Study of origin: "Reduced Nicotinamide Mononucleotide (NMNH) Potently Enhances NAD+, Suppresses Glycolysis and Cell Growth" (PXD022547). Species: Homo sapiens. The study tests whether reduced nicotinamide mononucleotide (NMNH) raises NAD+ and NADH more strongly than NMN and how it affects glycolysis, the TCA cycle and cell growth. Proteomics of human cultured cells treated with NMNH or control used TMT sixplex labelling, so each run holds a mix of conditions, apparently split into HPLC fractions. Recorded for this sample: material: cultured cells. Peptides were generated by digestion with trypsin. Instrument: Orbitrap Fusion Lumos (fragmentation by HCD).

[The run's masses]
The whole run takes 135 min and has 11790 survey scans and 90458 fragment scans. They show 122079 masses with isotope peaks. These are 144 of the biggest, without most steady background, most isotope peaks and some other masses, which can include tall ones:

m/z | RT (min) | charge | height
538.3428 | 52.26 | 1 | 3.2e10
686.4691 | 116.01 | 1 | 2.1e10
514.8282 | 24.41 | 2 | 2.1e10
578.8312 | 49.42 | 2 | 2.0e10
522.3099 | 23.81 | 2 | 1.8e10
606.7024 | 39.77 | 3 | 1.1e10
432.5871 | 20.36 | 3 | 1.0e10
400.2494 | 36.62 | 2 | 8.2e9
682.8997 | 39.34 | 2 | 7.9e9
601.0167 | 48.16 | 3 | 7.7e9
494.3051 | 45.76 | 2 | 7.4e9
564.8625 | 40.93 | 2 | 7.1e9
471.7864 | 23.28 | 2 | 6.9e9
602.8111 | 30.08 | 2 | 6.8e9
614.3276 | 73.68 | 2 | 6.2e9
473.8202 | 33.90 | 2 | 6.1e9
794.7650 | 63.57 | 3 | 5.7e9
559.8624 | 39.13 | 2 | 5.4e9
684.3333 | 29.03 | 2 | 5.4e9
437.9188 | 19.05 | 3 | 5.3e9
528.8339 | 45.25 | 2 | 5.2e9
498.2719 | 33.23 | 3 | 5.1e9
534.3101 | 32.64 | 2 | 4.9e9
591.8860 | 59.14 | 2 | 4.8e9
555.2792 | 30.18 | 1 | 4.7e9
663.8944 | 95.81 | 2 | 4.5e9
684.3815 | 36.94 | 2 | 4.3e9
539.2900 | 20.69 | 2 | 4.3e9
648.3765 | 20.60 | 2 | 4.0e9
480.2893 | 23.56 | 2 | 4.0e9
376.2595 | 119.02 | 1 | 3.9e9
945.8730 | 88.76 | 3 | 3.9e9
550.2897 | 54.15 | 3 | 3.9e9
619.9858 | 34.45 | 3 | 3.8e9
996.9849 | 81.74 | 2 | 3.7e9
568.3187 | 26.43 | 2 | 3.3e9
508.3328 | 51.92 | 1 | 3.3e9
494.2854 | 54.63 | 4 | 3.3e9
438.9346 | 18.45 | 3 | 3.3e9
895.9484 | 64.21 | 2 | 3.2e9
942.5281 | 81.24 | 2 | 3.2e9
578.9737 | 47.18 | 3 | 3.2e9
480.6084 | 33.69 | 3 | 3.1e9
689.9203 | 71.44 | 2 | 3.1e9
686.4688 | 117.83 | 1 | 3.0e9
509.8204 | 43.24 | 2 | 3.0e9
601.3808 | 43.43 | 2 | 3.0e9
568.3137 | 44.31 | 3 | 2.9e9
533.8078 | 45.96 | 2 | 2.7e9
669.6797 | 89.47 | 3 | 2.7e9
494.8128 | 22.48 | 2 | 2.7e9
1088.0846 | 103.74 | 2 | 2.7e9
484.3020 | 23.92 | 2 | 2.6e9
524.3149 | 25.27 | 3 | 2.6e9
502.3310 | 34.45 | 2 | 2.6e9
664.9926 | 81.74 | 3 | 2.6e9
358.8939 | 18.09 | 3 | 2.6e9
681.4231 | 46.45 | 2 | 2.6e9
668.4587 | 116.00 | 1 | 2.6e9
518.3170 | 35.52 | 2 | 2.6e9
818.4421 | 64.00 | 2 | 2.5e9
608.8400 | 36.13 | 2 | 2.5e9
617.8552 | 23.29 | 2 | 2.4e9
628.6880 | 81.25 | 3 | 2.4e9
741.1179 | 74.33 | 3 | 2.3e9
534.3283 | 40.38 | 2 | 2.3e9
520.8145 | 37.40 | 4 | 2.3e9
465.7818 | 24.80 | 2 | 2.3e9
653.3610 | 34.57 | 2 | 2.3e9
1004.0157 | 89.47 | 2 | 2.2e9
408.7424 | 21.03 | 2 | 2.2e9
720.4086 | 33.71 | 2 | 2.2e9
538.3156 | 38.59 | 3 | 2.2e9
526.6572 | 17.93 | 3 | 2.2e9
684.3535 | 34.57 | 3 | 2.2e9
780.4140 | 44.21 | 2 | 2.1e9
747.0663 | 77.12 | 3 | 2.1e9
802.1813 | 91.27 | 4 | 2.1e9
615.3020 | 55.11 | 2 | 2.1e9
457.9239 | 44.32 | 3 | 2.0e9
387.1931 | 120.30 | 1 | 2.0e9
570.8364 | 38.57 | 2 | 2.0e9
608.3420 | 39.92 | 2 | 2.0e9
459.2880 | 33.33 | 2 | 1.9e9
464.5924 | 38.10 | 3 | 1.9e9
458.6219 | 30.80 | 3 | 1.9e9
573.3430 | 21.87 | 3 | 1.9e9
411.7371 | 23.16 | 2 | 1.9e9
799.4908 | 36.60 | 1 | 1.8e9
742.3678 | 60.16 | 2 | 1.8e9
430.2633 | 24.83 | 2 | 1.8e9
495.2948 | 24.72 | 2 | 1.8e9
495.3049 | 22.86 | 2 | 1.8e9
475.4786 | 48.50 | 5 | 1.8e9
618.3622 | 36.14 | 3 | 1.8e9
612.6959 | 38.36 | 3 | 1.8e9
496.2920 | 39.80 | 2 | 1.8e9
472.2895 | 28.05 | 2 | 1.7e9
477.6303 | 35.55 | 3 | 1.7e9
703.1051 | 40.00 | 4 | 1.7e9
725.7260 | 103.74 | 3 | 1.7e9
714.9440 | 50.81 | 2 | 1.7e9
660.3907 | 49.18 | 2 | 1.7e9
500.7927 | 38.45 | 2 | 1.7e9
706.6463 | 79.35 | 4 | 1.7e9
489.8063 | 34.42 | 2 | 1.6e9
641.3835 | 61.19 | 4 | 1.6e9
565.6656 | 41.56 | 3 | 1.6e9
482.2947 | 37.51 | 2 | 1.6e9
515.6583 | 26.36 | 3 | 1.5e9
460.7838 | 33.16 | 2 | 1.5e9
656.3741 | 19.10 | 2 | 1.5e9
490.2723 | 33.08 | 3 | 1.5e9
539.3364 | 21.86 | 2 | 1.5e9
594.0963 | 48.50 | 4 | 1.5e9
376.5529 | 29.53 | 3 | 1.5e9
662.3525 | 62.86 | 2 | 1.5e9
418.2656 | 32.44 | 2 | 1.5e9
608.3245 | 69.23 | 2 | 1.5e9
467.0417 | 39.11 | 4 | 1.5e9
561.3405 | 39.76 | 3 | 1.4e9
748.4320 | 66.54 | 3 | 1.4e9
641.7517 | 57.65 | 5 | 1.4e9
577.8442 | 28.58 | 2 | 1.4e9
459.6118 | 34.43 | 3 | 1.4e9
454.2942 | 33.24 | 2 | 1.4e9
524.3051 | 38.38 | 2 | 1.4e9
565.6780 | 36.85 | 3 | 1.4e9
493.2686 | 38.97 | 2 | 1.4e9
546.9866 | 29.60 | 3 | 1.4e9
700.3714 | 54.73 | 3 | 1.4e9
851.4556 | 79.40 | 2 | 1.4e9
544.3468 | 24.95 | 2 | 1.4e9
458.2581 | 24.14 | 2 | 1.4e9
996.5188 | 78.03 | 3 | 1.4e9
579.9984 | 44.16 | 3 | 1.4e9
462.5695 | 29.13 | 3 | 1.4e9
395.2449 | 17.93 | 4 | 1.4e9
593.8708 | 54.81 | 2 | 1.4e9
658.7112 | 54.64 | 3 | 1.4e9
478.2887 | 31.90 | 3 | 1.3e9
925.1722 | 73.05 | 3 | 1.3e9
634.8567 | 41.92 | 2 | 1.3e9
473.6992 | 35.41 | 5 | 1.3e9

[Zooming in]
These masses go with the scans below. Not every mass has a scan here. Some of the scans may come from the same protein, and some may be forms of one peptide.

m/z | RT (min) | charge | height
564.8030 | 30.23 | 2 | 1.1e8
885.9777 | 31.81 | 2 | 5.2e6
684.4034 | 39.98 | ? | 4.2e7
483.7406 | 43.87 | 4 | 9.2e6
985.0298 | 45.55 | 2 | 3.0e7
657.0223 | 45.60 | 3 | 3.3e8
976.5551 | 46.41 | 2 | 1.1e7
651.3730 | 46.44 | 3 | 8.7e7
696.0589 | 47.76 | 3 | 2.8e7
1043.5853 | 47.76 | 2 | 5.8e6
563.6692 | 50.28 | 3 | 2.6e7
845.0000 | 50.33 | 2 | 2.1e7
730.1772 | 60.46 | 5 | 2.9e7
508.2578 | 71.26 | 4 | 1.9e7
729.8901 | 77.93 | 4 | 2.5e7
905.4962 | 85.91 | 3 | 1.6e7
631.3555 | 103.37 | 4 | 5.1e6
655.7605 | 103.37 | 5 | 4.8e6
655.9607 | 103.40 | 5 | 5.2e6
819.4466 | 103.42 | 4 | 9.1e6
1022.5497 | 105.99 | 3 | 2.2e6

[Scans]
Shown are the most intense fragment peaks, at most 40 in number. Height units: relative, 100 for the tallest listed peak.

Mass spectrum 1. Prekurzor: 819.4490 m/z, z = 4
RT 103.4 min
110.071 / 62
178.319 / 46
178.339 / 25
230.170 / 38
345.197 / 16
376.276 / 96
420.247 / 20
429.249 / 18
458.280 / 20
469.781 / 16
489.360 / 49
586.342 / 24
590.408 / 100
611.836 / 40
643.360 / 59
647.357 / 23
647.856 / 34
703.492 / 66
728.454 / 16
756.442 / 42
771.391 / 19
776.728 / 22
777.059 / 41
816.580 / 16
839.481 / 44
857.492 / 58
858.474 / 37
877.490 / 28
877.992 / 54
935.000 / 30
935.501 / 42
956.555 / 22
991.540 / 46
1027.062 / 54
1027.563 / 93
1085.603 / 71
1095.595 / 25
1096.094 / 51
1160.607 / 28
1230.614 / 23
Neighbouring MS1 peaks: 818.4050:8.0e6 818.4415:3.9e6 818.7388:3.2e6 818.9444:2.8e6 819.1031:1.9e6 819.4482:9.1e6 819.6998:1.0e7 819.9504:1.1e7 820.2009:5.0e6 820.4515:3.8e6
ID: (+229.16)-DLQGLTVEHAIDSFREGETMILTLK(+229.16)
Estimated confidence: 0.99
Close rivals: none in contention
Protein: U4/U6.U5 tri-snRNP-associated protein 1 (SART1, O43290)
Matched peaks: immonium H 110.07, intact tag 230.17, b1 345.20, y1 376.28, b2 458.28, y2 489.36, b3 586.34, y3 590.41, b9(2+) 611.84, b4 643.36, b10(2+) 647.36, b10(2+) M+1 647.86, y4 703.49, a5 728.45, b5 756.44, b19(3+) 776.73, b19(3+) M+1 777.06, y5 816.58, b6-18 839.48, b6 857.49, y13(2+) 877.49, y13(2+) M+1 877.99, y14(2+) 935.00, y14(2+) M+1 935.50, b7 956.56, y15(2+) 991.54, y16(2+) 1027.06, y16(2+) M+1 1027.56, b8 1085.60, y17(2+) 1095.60, y17(2+) M+1 1096.09

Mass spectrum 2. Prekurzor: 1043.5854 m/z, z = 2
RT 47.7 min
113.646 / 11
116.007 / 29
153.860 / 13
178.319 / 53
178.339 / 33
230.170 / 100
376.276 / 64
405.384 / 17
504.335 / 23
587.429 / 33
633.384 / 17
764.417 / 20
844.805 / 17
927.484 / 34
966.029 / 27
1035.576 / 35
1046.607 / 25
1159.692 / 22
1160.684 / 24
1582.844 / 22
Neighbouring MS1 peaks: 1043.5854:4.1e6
ID: (+229.16)-K(+229.16)MAQELYMEQK(+229.16)
Estimated confidence: 0.99
Close rivals: none in contention
Protein: Eukaryotic translation initiation factor 3 subunit B (EIF3B, P55884)
Matched peaks: intact tag 230.17, y1 376.28, y2 504.34, b1 587.43, y3 633.38, y4 764.42, y5 927.48, b5 1046.61, b6 1159.69, b9 1582.84

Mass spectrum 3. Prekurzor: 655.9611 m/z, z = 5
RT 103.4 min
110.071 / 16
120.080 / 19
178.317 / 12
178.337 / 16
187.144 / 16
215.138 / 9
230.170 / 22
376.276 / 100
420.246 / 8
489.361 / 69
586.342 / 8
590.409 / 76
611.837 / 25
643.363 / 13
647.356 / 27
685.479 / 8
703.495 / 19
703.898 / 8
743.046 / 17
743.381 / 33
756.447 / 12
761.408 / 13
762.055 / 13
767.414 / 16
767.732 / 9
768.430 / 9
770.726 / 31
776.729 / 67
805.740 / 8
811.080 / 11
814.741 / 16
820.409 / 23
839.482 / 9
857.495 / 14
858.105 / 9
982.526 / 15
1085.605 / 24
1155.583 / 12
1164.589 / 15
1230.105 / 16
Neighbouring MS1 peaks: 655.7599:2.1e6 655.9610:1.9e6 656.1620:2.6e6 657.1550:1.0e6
ID: (+229.16)-DLQGLTVEHAIDSFREGETMILTLK(+229.16) isolated at M+1
Estimated confidence: 0.99
Close rivals: none in contention
Protein: U4/U6.U5 tri-snRNP-associated protein 1 (SART1, O43290)
Matched peaks: immonium H 110.07, immonium F 120.08, internal LT-28 187.14, internal LT 215.14, intact tag 230.17, y1 376.28, y2 489.36, b3 586.34, y3 590.41, b9(2+) 611.84, b4 643.36, b10(2+) 647.36, y4-18 685.48, y4 703.50, b11(2+) 703.90, b18(3+) 743.05, b18(3+) M+1 743.38, b5 756.45, b12(2+) 761.41, b19(3+) 776.73, b20(3+) 820.41, b6-18 839.48, b6 857.50, b21(3+) 858.11, b8 1085.61, b19-18(2+) 1155.58, b19(2+) 1164.59, b20(2+) 1230.11

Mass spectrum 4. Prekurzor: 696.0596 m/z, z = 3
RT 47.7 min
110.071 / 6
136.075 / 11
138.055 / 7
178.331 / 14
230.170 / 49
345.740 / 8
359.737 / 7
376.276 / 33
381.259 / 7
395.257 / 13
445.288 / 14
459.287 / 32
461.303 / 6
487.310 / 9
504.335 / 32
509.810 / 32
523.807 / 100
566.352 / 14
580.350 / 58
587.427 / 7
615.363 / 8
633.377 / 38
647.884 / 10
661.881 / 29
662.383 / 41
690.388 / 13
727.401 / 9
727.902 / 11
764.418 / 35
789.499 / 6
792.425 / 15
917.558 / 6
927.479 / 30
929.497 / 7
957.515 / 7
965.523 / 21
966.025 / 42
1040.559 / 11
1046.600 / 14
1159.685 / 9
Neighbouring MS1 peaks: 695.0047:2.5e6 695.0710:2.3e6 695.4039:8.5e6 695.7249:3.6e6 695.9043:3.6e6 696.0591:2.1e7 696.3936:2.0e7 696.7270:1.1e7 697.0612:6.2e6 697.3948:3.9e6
The same neutral mass as scan 2, at another charge and at about the same time. Shared peaks include that scan's b1, b5, b6, y1, y2, y3, y4 and y5.
ID: (+229.16)-K(+229.16)MAQELYMEQK(+229.16)
Estimated confidence: 0.99
Close rivals: none in contention
Protein: Eukaryotic translation initiation factor 3 subunit B (EIF3B, P55884)
Matched peaks: immonium Y 136.08, intact tag 230.17, b2(2+) 359.74, y1 376.28, b3(2+) 395.26, b4(2+) 459.29, y2-17 487.31, y2 504.34, b5(2+) 523.81, b6(2+) 580.35, b1 587.43, y3-18 615.36, y3 633.38, b7(2+) 661.88, b7(2+) M+1 662.38, prec-17(3+) 690.39, b8(2+) 727.40, b8(2+) M+1 727.90, y4 764.42, b3 789.50, b4 917.56, y5 927.48, y6 1040.56, b5 1046.60, b6 1159.69

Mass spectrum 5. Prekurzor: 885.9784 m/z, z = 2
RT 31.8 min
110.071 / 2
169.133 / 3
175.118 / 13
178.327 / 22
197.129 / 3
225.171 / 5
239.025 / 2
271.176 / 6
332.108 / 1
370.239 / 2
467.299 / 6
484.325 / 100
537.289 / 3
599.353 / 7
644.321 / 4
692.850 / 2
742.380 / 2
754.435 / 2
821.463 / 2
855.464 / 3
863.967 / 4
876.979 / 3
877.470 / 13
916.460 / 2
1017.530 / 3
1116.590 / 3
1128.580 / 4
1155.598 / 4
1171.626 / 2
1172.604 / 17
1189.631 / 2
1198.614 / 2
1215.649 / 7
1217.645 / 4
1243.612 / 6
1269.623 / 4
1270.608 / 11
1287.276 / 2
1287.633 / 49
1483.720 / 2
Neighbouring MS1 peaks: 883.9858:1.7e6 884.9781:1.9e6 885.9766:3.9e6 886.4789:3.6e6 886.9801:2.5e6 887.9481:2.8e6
ID: RIFHTVTTTDDPVIR
Estimated confidence: 0.99
Close rivals: none in contention
Protein: Eukaryotic translation initiation factor 3 subunit D (EIF3D, O15371)
Matched peaks: immonium H 110.07, internal PV-28 169.13, y1 175.12, internal PV 197.13, y2-17 271.18, internal TDD 332.11, y4-17 467.30, y4 484.33, b4-17 537.29, y5 599.35, b11(2+) 644.32, b12(2+) 692.85, b13(2+) 742.38, b6 754.44, prec-18(2+) 876.98, prec-17(2+) 877.47, y9 1017.53, y10 1116.59, b10 1172.60, y11 1217.65, b11-18 1269.62, b11-17 1270.61, b11 1287.63

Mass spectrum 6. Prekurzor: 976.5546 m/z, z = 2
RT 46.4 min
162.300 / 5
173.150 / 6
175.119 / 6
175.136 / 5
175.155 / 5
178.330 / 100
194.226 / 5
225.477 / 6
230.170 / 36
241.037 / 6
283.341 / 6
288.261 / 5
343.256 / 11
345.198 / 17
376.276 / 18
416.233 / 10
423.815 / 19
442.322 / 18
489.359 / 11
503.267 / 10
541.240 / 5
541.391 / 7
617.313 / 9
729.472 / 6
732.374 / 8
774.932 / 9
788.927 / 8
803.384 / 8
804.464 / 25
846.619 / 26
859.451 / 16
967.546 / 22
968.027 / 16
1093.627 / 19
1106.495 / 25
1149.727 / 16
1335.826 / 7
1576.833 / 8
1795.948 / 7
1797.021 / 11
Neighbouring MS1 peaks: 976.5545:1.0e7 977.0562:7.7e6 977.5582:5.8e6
ID: (+229.16)-DASNWSTDK(+229.16)LK(+229.16)
Estimated confidence: 0.99
Close rivals: none in contention
Protein: Activator of 90 kDa heat shock protein ATPase homolog 1 (AHSA1, O95433)
Matched peaks: intact tag 230.17, b1 345.20, y1 376.28, b2 416.23, y2 489.36, b3 503.27, b4 617.31, b9(2+) 732.37, b10(2+) 788.93, b5 803.38, y10(2+) 804.46, y3 846.62, prec-18(2+) 967.55, b8 1106.50, y6 1149.73, y7 1335.83, b10 1576.83

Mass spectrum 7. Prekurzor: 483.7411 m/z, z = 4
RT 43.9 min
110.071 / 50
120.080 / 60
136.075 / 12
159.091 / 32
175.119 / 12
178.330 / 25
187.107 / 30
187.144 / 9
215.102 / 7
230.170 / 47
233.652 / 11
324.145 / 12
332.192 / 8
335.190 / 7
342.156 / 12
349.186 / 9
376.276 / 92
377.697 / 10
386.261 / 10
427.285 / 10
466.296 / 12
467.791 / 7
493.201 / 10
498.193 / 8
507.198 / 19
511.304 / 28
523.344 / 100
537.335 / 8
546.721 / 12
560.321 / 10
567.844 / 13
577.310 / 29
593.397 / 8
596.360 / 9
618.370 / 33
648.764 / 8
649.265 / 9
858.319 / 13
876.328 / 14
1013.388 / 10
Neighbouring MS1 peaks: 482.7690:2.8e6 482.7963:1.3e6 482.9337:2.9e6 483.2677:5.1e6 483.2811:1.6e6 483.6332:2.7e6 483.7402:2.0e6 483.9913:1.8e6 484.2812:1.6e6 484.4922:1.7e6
ID: GFHC(+57.02)ESSAHWPIFK(+229.16)
Estimated confidence: 0.90
Close rivals: none in contention
Protein: Eukaryotic translation initiation factor 3 subunit B (EIF3B, P55884)
Matched peaks: immonium H 110.07, immonium F 120.08, immonium W 159.09, intact tag 230.17, b3-18 324.15, b3 342.16, y1 376.28, b9-18(2+) 498.19, b9(2+) 507.20, y2 523.34, b11(2+) 648.76, b11(2+) M+1 649.27, b8-18 858.32, b8 876.33, b9 1013.39

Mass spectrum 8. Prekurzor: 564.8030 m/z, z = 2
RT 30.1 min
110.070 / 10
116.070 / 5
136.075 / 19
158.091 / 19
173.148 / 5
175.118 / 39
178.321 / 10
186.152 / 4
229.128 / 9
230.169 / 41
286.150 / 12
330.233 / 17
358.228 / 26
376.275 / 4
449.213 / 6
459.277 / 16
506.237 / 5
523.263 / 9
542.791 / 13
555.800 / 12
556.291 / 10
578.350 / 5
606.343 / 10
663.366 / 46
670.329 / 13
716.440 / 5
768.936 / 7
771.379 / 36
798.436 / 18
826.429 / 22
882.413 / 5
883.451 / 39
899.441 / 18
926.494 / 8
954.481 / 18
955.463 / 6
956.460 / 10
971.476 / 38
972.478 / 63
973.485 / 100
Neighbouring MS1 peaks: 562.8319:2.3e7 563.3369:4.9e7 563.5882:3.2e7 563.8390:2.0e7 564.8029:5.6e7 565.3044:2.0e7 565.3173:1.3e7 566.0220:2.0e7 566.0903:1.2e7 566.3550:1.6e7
ID: (+229.16)-QTFGYGAR
Estimated confidence: 0.99
Close rivals: none in contention
Protein: Activator of 90 kDa heat shock protein ATPase homolog 1 (AHSA1, O95433)
Matched peaks: immonium Y 136.08, y1-17 158.09, y1 175.12, y2-17 229.13, intact tag 230.17, y3-17 286.15, a1 330.23, b1 358.23, y4-17 449.21, b2 459.28, y5-17 506.24, y5 523.26, prec-18(2+) 555.80, prec-17(2+) 556.29, a3 578.35, b3 606.34, b4 663.37, y6 670.33, y7 771.38, a5 798.44, b5 826.43, b6 883.45, a7 926.49, b7 954.48

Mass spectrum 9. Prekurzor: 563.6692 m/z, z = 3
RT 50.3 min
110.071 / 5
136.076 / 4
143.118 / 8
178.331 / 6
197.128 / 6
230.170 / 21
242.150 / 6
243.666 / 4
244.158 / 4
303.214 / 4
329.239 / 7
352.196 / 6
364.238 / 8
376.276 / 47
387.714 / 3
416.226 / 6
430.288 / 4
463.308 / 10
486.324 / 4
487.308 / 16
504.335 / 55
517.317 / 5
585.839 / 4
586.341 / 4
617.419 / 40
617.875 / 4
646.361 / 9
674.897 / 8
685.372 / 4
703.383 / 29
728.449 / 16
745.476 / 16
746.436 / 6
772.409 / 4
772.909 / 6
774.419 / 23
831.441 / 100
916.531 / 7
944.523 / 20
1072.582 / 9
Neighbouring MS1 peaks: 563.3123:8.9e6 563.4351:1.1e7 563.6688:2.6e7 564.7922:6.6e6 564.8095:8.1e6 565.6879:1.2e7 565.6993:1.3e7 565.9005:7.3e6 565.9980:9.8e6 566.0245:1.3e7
ID: (+229.16)-VTSEGAGLQLQK(+229.16)
Estimated confidence: 0.99
Close rivals: none in contention
Protein: Lysosomal alpha-glucosidase (GAA, P10253)
Matched peaks: intact tag 230.17, internal LQ 242.15, y2-17(2+) 244.16, b1 329.24, y1 376.28, b2 430.29, y2-18 486.32, y2-17 487.31, y2 504.34, b3 517.32, y3 617.42, b4 646.36, b5-18 685.37, b5 703.38, y4-17 728.45, y4 745.48, b6 774.42, b7 831.44, a8 916.53, b8 944.52, b9 1072.58

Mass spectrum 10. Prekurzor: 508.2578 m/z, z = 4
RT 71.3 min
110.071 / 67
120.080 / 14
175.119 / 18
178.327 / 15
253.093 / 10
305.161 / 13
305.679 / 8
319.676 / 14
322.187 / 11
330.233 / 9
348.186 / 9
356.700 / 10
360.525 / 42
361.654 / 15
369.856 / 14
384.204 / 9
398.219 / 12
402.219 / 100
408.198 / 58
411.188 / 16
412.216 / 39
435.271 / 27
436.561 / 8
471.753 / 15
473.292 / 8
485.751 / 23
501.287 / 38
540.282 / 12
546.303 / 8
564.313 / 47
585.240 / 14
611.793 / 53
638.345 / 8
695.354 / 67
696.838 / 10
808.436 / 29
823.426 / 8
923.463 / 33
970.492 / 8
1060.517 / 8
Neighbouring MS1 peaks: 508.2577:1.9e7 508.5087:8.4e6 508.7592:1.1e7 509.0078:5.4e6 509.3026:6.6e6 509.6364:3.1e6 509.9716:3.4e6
ID: (+229.16)-GDVHGQFHDLMELFR
Estimated confidence: 0.99
Close rivals: none in contention
Protein: Serine/threonine-protein phosphatase 2A catalytic subunit alpha isoform (PPP2CA, P67775) (or a close relative)
Matched peaks: immonium H 110.07, immonium F 120.08, y1 175.12, internal HD 253.09, y2-17 305.16, b4(2+) 319.68, y2 322.19, b5(2+) 348.19, b8(3+) 369.86, b2-18 384.20, b2 402.22, b9(3+) 408.20, b6(2+) 412.22, y3 435.27, a3 473.29, b7(2+) 485.75, b3 501.29, y4-18 546.30, y4 564.31, b9(2+) 611.79, b4 638.35, y11(2+) 696.84, y6 808.44, b6 823.43, y7 923.46, b7 970.49, y8 1060.52

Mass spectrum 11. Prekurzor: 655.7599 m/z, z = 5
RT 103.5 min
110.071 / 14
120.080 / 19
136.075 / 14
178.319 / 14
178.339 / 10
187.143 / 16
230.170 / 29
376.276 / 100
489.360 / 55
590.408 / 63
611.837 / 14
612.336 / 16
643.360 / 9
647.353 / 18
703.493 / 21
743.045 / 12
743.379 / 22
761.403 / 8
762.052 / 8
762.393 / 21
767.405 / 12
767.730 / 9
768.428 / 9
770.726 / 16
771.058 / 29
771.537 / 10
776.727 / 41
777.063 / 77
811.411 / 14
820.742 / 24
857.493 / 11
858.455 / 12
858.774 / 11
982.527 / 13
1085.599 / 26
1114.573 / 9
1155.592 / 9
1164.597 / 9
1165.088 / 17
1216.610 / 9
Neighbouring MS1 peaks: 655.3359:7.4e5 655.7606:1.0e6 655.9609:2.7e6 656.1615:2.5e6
The same neutral mass as scan 1, at another charge and at about the same time. Shared peaks include scan 1's b8, b9(2+), b10(2+), b19(3+), y1, y2, y3 and y4.
ID: (+229.16)-DLQGLTVEHAIDSFREGETMILTLK(+229.16)
Estimated confidence: 0.99
Close rivals: none in contention
Protein: U4/U6.U5 tri-snRNP-associated protein 1 (SART1, O43290)
Matched peaks: immonium H 110.07, immonium F 120.08, intact tag 230.17, y1 376.28, y2 489.36, y3 590.41, b9(2+) 611.84, b9(2+) M+1 612.34, b4 643.36, b10(2+) 647.35, y4 703.49, b18(3+) 743.05, b18(3+) M+1 743.38, b12(2+) 761.40, b19(3+) 776.73, b19(3+) M+1 777.06, b6 857.49, b8 1085.60, b19-18(2+) 1155.59, b19(2+) 1164.60

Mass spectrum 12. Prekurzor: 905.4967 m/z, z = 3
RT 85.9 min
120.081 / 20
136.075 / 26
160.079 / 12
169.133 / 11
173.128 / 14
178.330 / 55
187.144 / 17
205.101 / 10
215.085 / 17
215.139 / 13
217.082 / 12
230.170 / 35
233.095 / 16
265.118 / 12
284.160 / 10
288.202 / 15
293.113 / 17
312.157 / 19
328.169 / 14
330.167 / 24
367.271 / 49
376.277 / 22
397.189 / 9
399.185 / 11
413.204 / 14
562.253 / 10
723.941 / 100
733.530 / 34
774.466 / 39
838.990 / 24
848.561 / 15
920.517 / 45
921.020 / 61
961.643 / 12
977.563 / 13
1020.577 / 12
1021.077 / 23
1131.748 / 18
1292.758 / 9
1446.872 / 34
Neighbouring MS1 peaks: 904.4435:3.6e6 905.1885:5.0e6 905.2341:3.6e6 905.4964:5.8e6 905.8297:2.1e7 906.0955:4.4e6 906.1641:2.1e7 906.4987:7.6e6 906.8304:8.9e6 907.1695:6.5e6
ID: MTLDTLSIYETPSMGLLDK(+229.16)K(+229.16)
Estimated confidence: 0.99
Close rivals: none in contention
Protein: Eukaryotic translation initiation factor 3 subunit B (EIF3B, P55884)
Matched peaks: immonium Y 136.08, internal TL-28 187.14, a2 205.10, b2-18 215.09, internal TL 215.14, internal DT 217.08, intact tag 230.17, b2 233.10, internal YE-28 265.12, internal YE 293.11, internal TLD-18 312.16, b3-18 328.17, internal TLD 330.17, y2(2+) 367.27, y1 376.28, b5 562.25, y9(2+) 723.94, y2 733.53, y10(2+) 774.47, y11(2+) 838.99, y3 848.56, y12(2+) 920.52, y12(2+) M+1 921.02, y4 961.64, y14(2+) 1020.58, y14(2+) M+1 1021.08, y6 1131.75, y9 1446.87

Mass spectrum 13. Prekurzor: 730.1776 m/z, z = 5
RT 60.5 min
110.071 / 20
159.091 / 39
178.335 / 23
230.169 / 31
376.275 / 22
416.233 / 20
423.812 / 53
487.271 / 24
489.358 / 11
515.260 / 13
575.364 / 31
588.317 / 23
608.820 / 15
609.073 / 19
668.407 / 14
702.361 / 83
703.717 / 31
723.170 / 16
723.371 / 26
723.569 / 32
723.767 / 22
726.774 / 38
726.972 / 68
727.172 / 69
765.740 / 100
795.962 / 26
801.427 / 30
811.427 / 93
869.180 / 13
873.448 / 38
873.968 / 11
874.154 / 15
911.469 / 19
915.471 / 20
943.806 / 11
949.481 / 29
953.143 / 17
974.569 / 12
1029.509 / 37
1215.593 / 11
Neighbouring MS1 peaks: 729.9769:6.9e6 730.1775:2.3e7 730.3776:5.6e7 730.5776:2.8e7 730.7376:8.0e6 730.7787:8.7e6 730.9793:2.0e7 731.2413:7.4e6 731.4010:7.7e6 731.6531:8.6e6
ID: (+229.16)-ADATNVNNWHWTERDASNWSTDK(+229.16)LK(+229.16)
Estimated confidence: 0.99
Close rivals: none in contention
Protein: Activator of 90 kDa heat shock protein ATPase homolog 1 (AHSA1, O95433)
Matched peaks: immonium H 110.07, immonium W 159.09, intact tag 230.17, y1 376.28, b2 416.23, y3(2+) 423.81, b3 487.27, y2 489.36, y6(2+) 575.36, b4 588.32, y7(2+) 668.41, b5 702.36, y14(3+) 703.72, prec-17(5+) 726.77, prec-17(5+) M+1 726.97, prec-17(5+) M+2 727.17, y15(3+) 765.74, b6 801.43, y16(3+) 811.43, y17(3+) 873.45, y18(3+) 911.47, b7 915.47, y19(3+) 949.48, b8 1029.51, b9 1215.59

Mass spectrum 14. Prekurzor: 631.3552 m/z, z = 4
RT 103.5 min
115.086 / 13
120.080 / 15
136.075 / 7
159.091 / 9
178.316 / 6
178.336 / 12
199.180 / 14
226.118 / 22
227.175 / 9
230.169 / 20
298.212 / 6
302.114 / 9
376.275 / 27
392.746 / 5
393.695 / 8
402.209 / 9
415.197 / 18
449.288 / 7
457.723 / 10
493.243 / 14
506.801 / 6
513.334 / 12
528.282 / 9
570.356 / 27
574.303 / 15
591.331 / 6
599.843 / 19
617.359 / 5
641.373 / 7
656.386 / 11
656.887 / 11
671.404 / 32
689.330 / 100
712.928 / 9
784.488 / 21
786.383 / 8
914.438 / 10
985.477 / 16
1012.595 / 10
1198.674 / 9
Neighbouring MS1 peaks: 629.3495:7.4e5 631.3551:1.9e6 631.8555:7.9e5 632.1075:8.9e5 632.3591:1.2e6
ID: (+229.16)-TQDDPQAIIIWDILTGHK(+229.16)
Estimated confidence: 0.99
Close rivals: none in contention
Protein: Eukaryotic translation initiation factor 3 subunit B (EIF3B, P55884)
Matched peaks: immonium W 159.09, internal II-28 199.18, internal PQ 226.12, internal II 227.18, intact tag 230.17, internal AII 298.21, internal WD 302.11, y1 376.28, y5(2+) 392.75, internal IWD 415.20, y6(2+) 449.29, y7(2+) 506.80, y2 513.33, internal IIWD 528.28, y3 570.36, b3 574.30, y8-17(2+) 591.33, y8(2+) 599.84, y9(2+) 656.39, y9(2+) M+1 656.89, y4 671.40, b4 689.33, y10(2+) 712.93, y5 784.49, b5 786.38, b6 914.44, b7 985.48, y7 1012.60, y8 1198.67

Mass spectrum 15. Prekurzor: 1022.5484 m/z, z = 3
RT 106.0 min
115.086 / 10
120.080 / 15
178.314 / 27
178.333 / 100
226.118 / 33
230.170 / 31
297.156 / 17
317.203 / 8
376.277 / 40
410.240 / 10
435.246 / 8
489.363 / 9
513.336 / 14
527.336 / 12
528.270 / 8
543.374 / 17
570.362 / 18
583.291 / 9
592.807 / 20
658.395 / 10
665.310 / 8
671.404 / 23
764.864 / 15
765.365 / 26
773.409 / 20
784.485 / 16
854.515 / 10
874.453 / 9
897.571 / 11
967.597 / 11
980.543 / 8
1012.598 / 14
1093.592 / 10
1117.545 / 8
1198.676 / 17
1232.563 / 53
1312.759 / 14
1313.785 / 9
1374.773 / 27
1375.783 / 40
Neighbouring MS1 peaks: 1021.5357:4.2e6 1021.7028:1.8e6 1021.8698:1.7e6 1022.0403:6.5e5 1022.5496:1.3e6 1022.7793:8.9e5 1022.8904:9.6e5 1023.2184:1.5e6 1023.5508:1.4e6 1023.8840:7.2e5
Compared with scan 14, the neutral mass is about 543.23 Da heavier. Recurring here: that scan's y1, y2, y3, y4, y5, y7 and y8. Moved by the same mass: scan 14's b3 to 1117.55 (b8 here), b4 to 1232.56 (b9 here).
ID: (+229.16)-SPLMDTQDDPQAIIIWDILTGHK(+229.16)
Estimated confidence: 0.99
Close rivals: none in contention
Protein: Eukaryotic translation initiation factor 3 subunit B (EIF3B, P55884)
Matched peaks: intact tag 230.17, internal PQA 297.16, b1 317.20, y1 376.28, internal PQAI 410.24, y2 513.34, b3 527.34, y3 570.36, y4 671.40, b5 773.41, y5 784.49, b6 874.45, y6 897.57, y7 1012.60, b8 1117.55, y8 1198.68, b9 1232.56

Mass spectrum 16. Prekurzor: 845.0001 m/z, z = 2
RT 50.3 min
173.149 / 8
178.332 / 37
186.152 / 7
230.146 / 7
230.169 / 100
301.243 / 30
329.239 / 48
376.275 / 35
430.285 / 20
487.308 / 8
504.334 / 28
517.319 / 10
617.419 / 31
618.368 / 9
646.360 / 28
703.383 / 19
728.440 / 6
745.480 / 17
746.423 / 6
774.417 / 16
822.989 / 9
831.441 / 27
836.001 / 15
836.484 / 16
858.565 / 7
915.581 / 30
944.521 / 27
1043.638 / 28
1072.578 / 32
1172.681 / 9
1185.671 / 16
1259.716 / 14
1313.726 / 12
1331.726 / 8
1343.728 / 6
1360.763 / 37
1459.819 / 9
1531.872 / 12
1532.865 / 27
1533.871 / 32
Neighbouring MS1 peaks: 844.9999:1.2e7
Same neutral mass as scan 9, at another charge and at about the same time. Recurring here: scan 9's b6, b7, b8, b9, y1, y2, y3 and y4.
ID: (+229.16)-VTSEGAGLQLQK(+229.16)
Estimated confidence: 0.99
Close rivals: none in contention
Protein: Lysosomal alpha-glucosidase (GAA, P10253)
Matched peaks: intact tag 230.17, a1 301.24, b1 329.24, y1 376.28, b2 430.29, y2-17 487.31, y2 504.33, b3 517.32, y3 617.42, a4 618.37, b4 646.36, b5 703.38, y4 745.48, a6 746.42, b6 774.42, b7 831.44, prec-18(2+) 836.00, prec-17(2+) 836.48, y5 858.57, y6 915.58, b8 944.52, y8 1043.64, b9 1072.58, y9 1172.68, b10 1185.67, y10 1259.72, b11 1313.73, y11-17 1343.73, y11 1360.76

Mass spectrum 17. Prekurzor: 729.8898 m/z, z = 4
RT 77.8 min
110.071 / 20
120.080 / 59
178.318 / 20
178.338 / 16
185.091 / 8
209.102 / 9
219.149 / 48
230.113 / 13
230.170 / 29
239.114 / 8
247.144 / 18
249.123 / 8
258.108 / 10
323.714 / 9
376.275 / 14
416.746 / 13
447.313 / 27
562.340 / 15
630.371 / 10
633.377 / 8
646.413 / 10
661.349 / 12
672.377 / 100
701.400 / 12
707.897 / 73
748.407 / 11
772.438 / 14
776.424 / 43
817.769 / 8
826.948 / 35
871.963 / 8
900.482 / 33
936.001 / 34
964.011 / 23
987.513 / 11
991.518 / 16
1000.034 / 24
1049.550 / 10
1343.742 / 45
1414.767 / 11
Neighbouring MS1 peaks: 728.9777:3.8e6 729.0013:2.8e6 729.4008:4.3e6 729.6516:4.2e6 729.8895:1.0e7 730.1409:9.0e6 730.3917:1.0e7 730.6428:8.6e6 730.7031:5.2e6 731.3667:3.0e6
ID: VFTTQELVQAFTHAPATLEADRGGK(+229.16)
Estimated confidence: 0.99
Close rivals: none in contention
Protein: Activator of 90 kDa heat shock protein ATPase homolog 1 (AHSA1, O95433)
Matched peaks: immonium H 110.07, immonium F 120.08, internal HA 209.10, a2 219.15, internal TQ 230.11, intact tag 230.17, internal TH 239.11, b2 247.14, internal FT 249.12, internal QE 258.11, y4(2+) 323.71, y1 376.28, y6(2+) 416.75, y4 646.41, y11(2+) 672.38, y12(2+) 707.90, y13(2+) 776.42, y14(2+) 826.95, y15(2+) 900.48, y16(2+) 936.00, y17-17(2+) 991.52, y17(2+) 1000.03, y11 1343.74, y12 1414.77

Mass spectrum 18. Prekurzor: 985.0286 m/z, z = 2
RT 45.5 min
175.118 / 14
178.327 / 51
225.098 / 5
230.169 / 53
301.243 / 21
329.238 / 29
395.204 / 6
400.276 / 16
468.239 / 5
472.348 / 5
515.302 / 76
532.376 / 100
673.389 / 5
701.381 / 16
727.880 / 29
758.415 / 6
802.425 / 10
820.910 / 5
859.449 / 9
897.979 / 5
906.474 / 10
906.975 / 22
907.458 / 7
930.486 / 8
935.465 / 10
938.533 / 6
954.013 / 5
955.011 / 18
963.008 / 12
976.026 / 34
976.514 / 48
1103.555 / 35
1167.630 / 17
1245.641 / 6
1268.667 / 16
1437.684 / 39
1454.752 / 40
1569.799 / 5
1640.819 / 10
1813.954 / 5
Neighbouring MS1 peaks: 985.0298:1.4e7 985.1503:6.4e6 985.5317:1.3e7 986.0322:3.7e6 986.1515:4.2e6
ID: (+229.16)-VADWTGATYQDK(+229.16)R
Estimated confidence: 0.99
Close rivals: none in contention
Protein: Eukaryotic translation initiation factor 3 subunit D (EIF3D, O15371)
Matched peaks: y1 175.12, intact tag 230.17, a1 301.24, b1 329.24, b2 400.28, b3 515.30, y2 532.38, a4 673.39, b4 701.38, y10(2+) 727.88, b5 802.43, y12(2+) 820.91, b6 859.45, b12(2+) 897.98, b7 930.49, y5 938.53, prec-18(2+) 976.03, prec-17(2+) 976.51, y8 1167.63, y9 1268.67, b11 1437.68, y10 1454.75, y11 1569.80, y12 1640.82

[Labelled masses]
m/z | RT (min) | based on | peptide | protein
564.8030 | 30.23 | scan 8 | (+229.16)-QTFGYGAR | AHSA1
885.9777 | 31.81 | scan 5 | RIFHTVTTTDDPVIR | EIF3D
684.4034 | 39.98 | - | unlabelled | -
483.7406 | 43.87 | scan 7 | GFHC(+57.02)ESSAHWPIFK(+229.16) | EIF3B
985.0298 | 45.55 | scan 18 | (+229.16)-VADWTGATYQDK(+229.16)R | EIF3D
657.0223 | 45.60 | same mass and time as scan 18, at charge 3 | (+229.16)-VADWTGATYQDK(+229.16)R | EIF3D
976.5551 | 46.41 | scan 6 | (+229.16)-DASNWSTDK(+229.16)LK(+229.16) | AHSA1
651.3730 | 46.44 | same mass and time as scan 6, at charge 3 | (+229.16)-DASNWSTDK(+229.16)LK(+229.16) | AHSA1
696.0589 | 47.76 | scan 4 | (+229.16)-K(+229.16)MAQELYMEQK(+229.16) | EIF3B
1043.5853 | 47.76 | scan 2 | (+229.16)-K(+229.16)MAQELYMEQK(+229.16) | EIF3B
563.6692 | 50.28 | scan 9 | (+229.16)-VTSEGAGLQLQK(+229.16) | GAA
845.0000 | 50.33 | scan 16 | (+229.16)-VTSEGAGLQLQK(+229.16) | GAA
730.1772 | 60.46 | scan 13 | (+229.16)-ADATNVNNWHWTERDASNWSTDK(+229.16)LK(+229.16) | AHSA1
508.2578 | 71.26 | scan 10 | (+229.16)-GDVHGQFHDLMELFR | PPP2CA (or a close relative)
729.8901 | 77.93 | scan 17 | VFTTQELVQAFTHAPATLEADRGGK(+229.16) | AHSA1
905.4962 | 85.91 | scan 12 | MTLDTLSIYETPSMGLLDK(+229.16)K(+229.16) | EIF3B
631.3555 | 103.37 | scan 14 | (+229.16)-TQDDPQAIIIWDILTGHK(+229.16) | EIF3B
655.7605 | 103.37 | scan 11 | (+229.16)-DLQGLTVEHAIDSFREGETMILTLK(+229.16) | SART1
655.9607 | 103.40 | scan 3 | (+229.16)-DLQGLTVEHAIDSFREGETMILTLK(+229.16) isolated at M+1 | SART1
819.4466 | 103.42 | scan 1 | (+229.16)-DLQGLTVEHAIDSFREGETMILTLK(+229.16) | SART1
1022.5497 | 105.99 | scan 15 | (+229.16)-SPLMDTQDDPQAIIIWDILTGHK(+229.16) | EIF3B

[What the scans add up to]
- Scans 2, 4, 7, 12, 14 and 15: 5 peptides of Eukaryotic translation initiation factor 3 subunit B (EIF3B, P55884). These scans cover residues 392-414, 417-430, 441-460 and 762-772 of its 814 residues.
- Scans 5 and 18: 2 peptides of Eukaryotic translation initiation factor 3 subunit D (EIF3D, O15371). These scans cover residues 42-54 and 222-236 of its 548 residues.
- Scans 6, 8, 13 and 17: 4 peptides of Activator of 90 kDa heat shock protein ATPase homolog 1 (AHSA1, O95433). These scans cover residues 17-41, 225-249 and 329-336 of its 338 residues.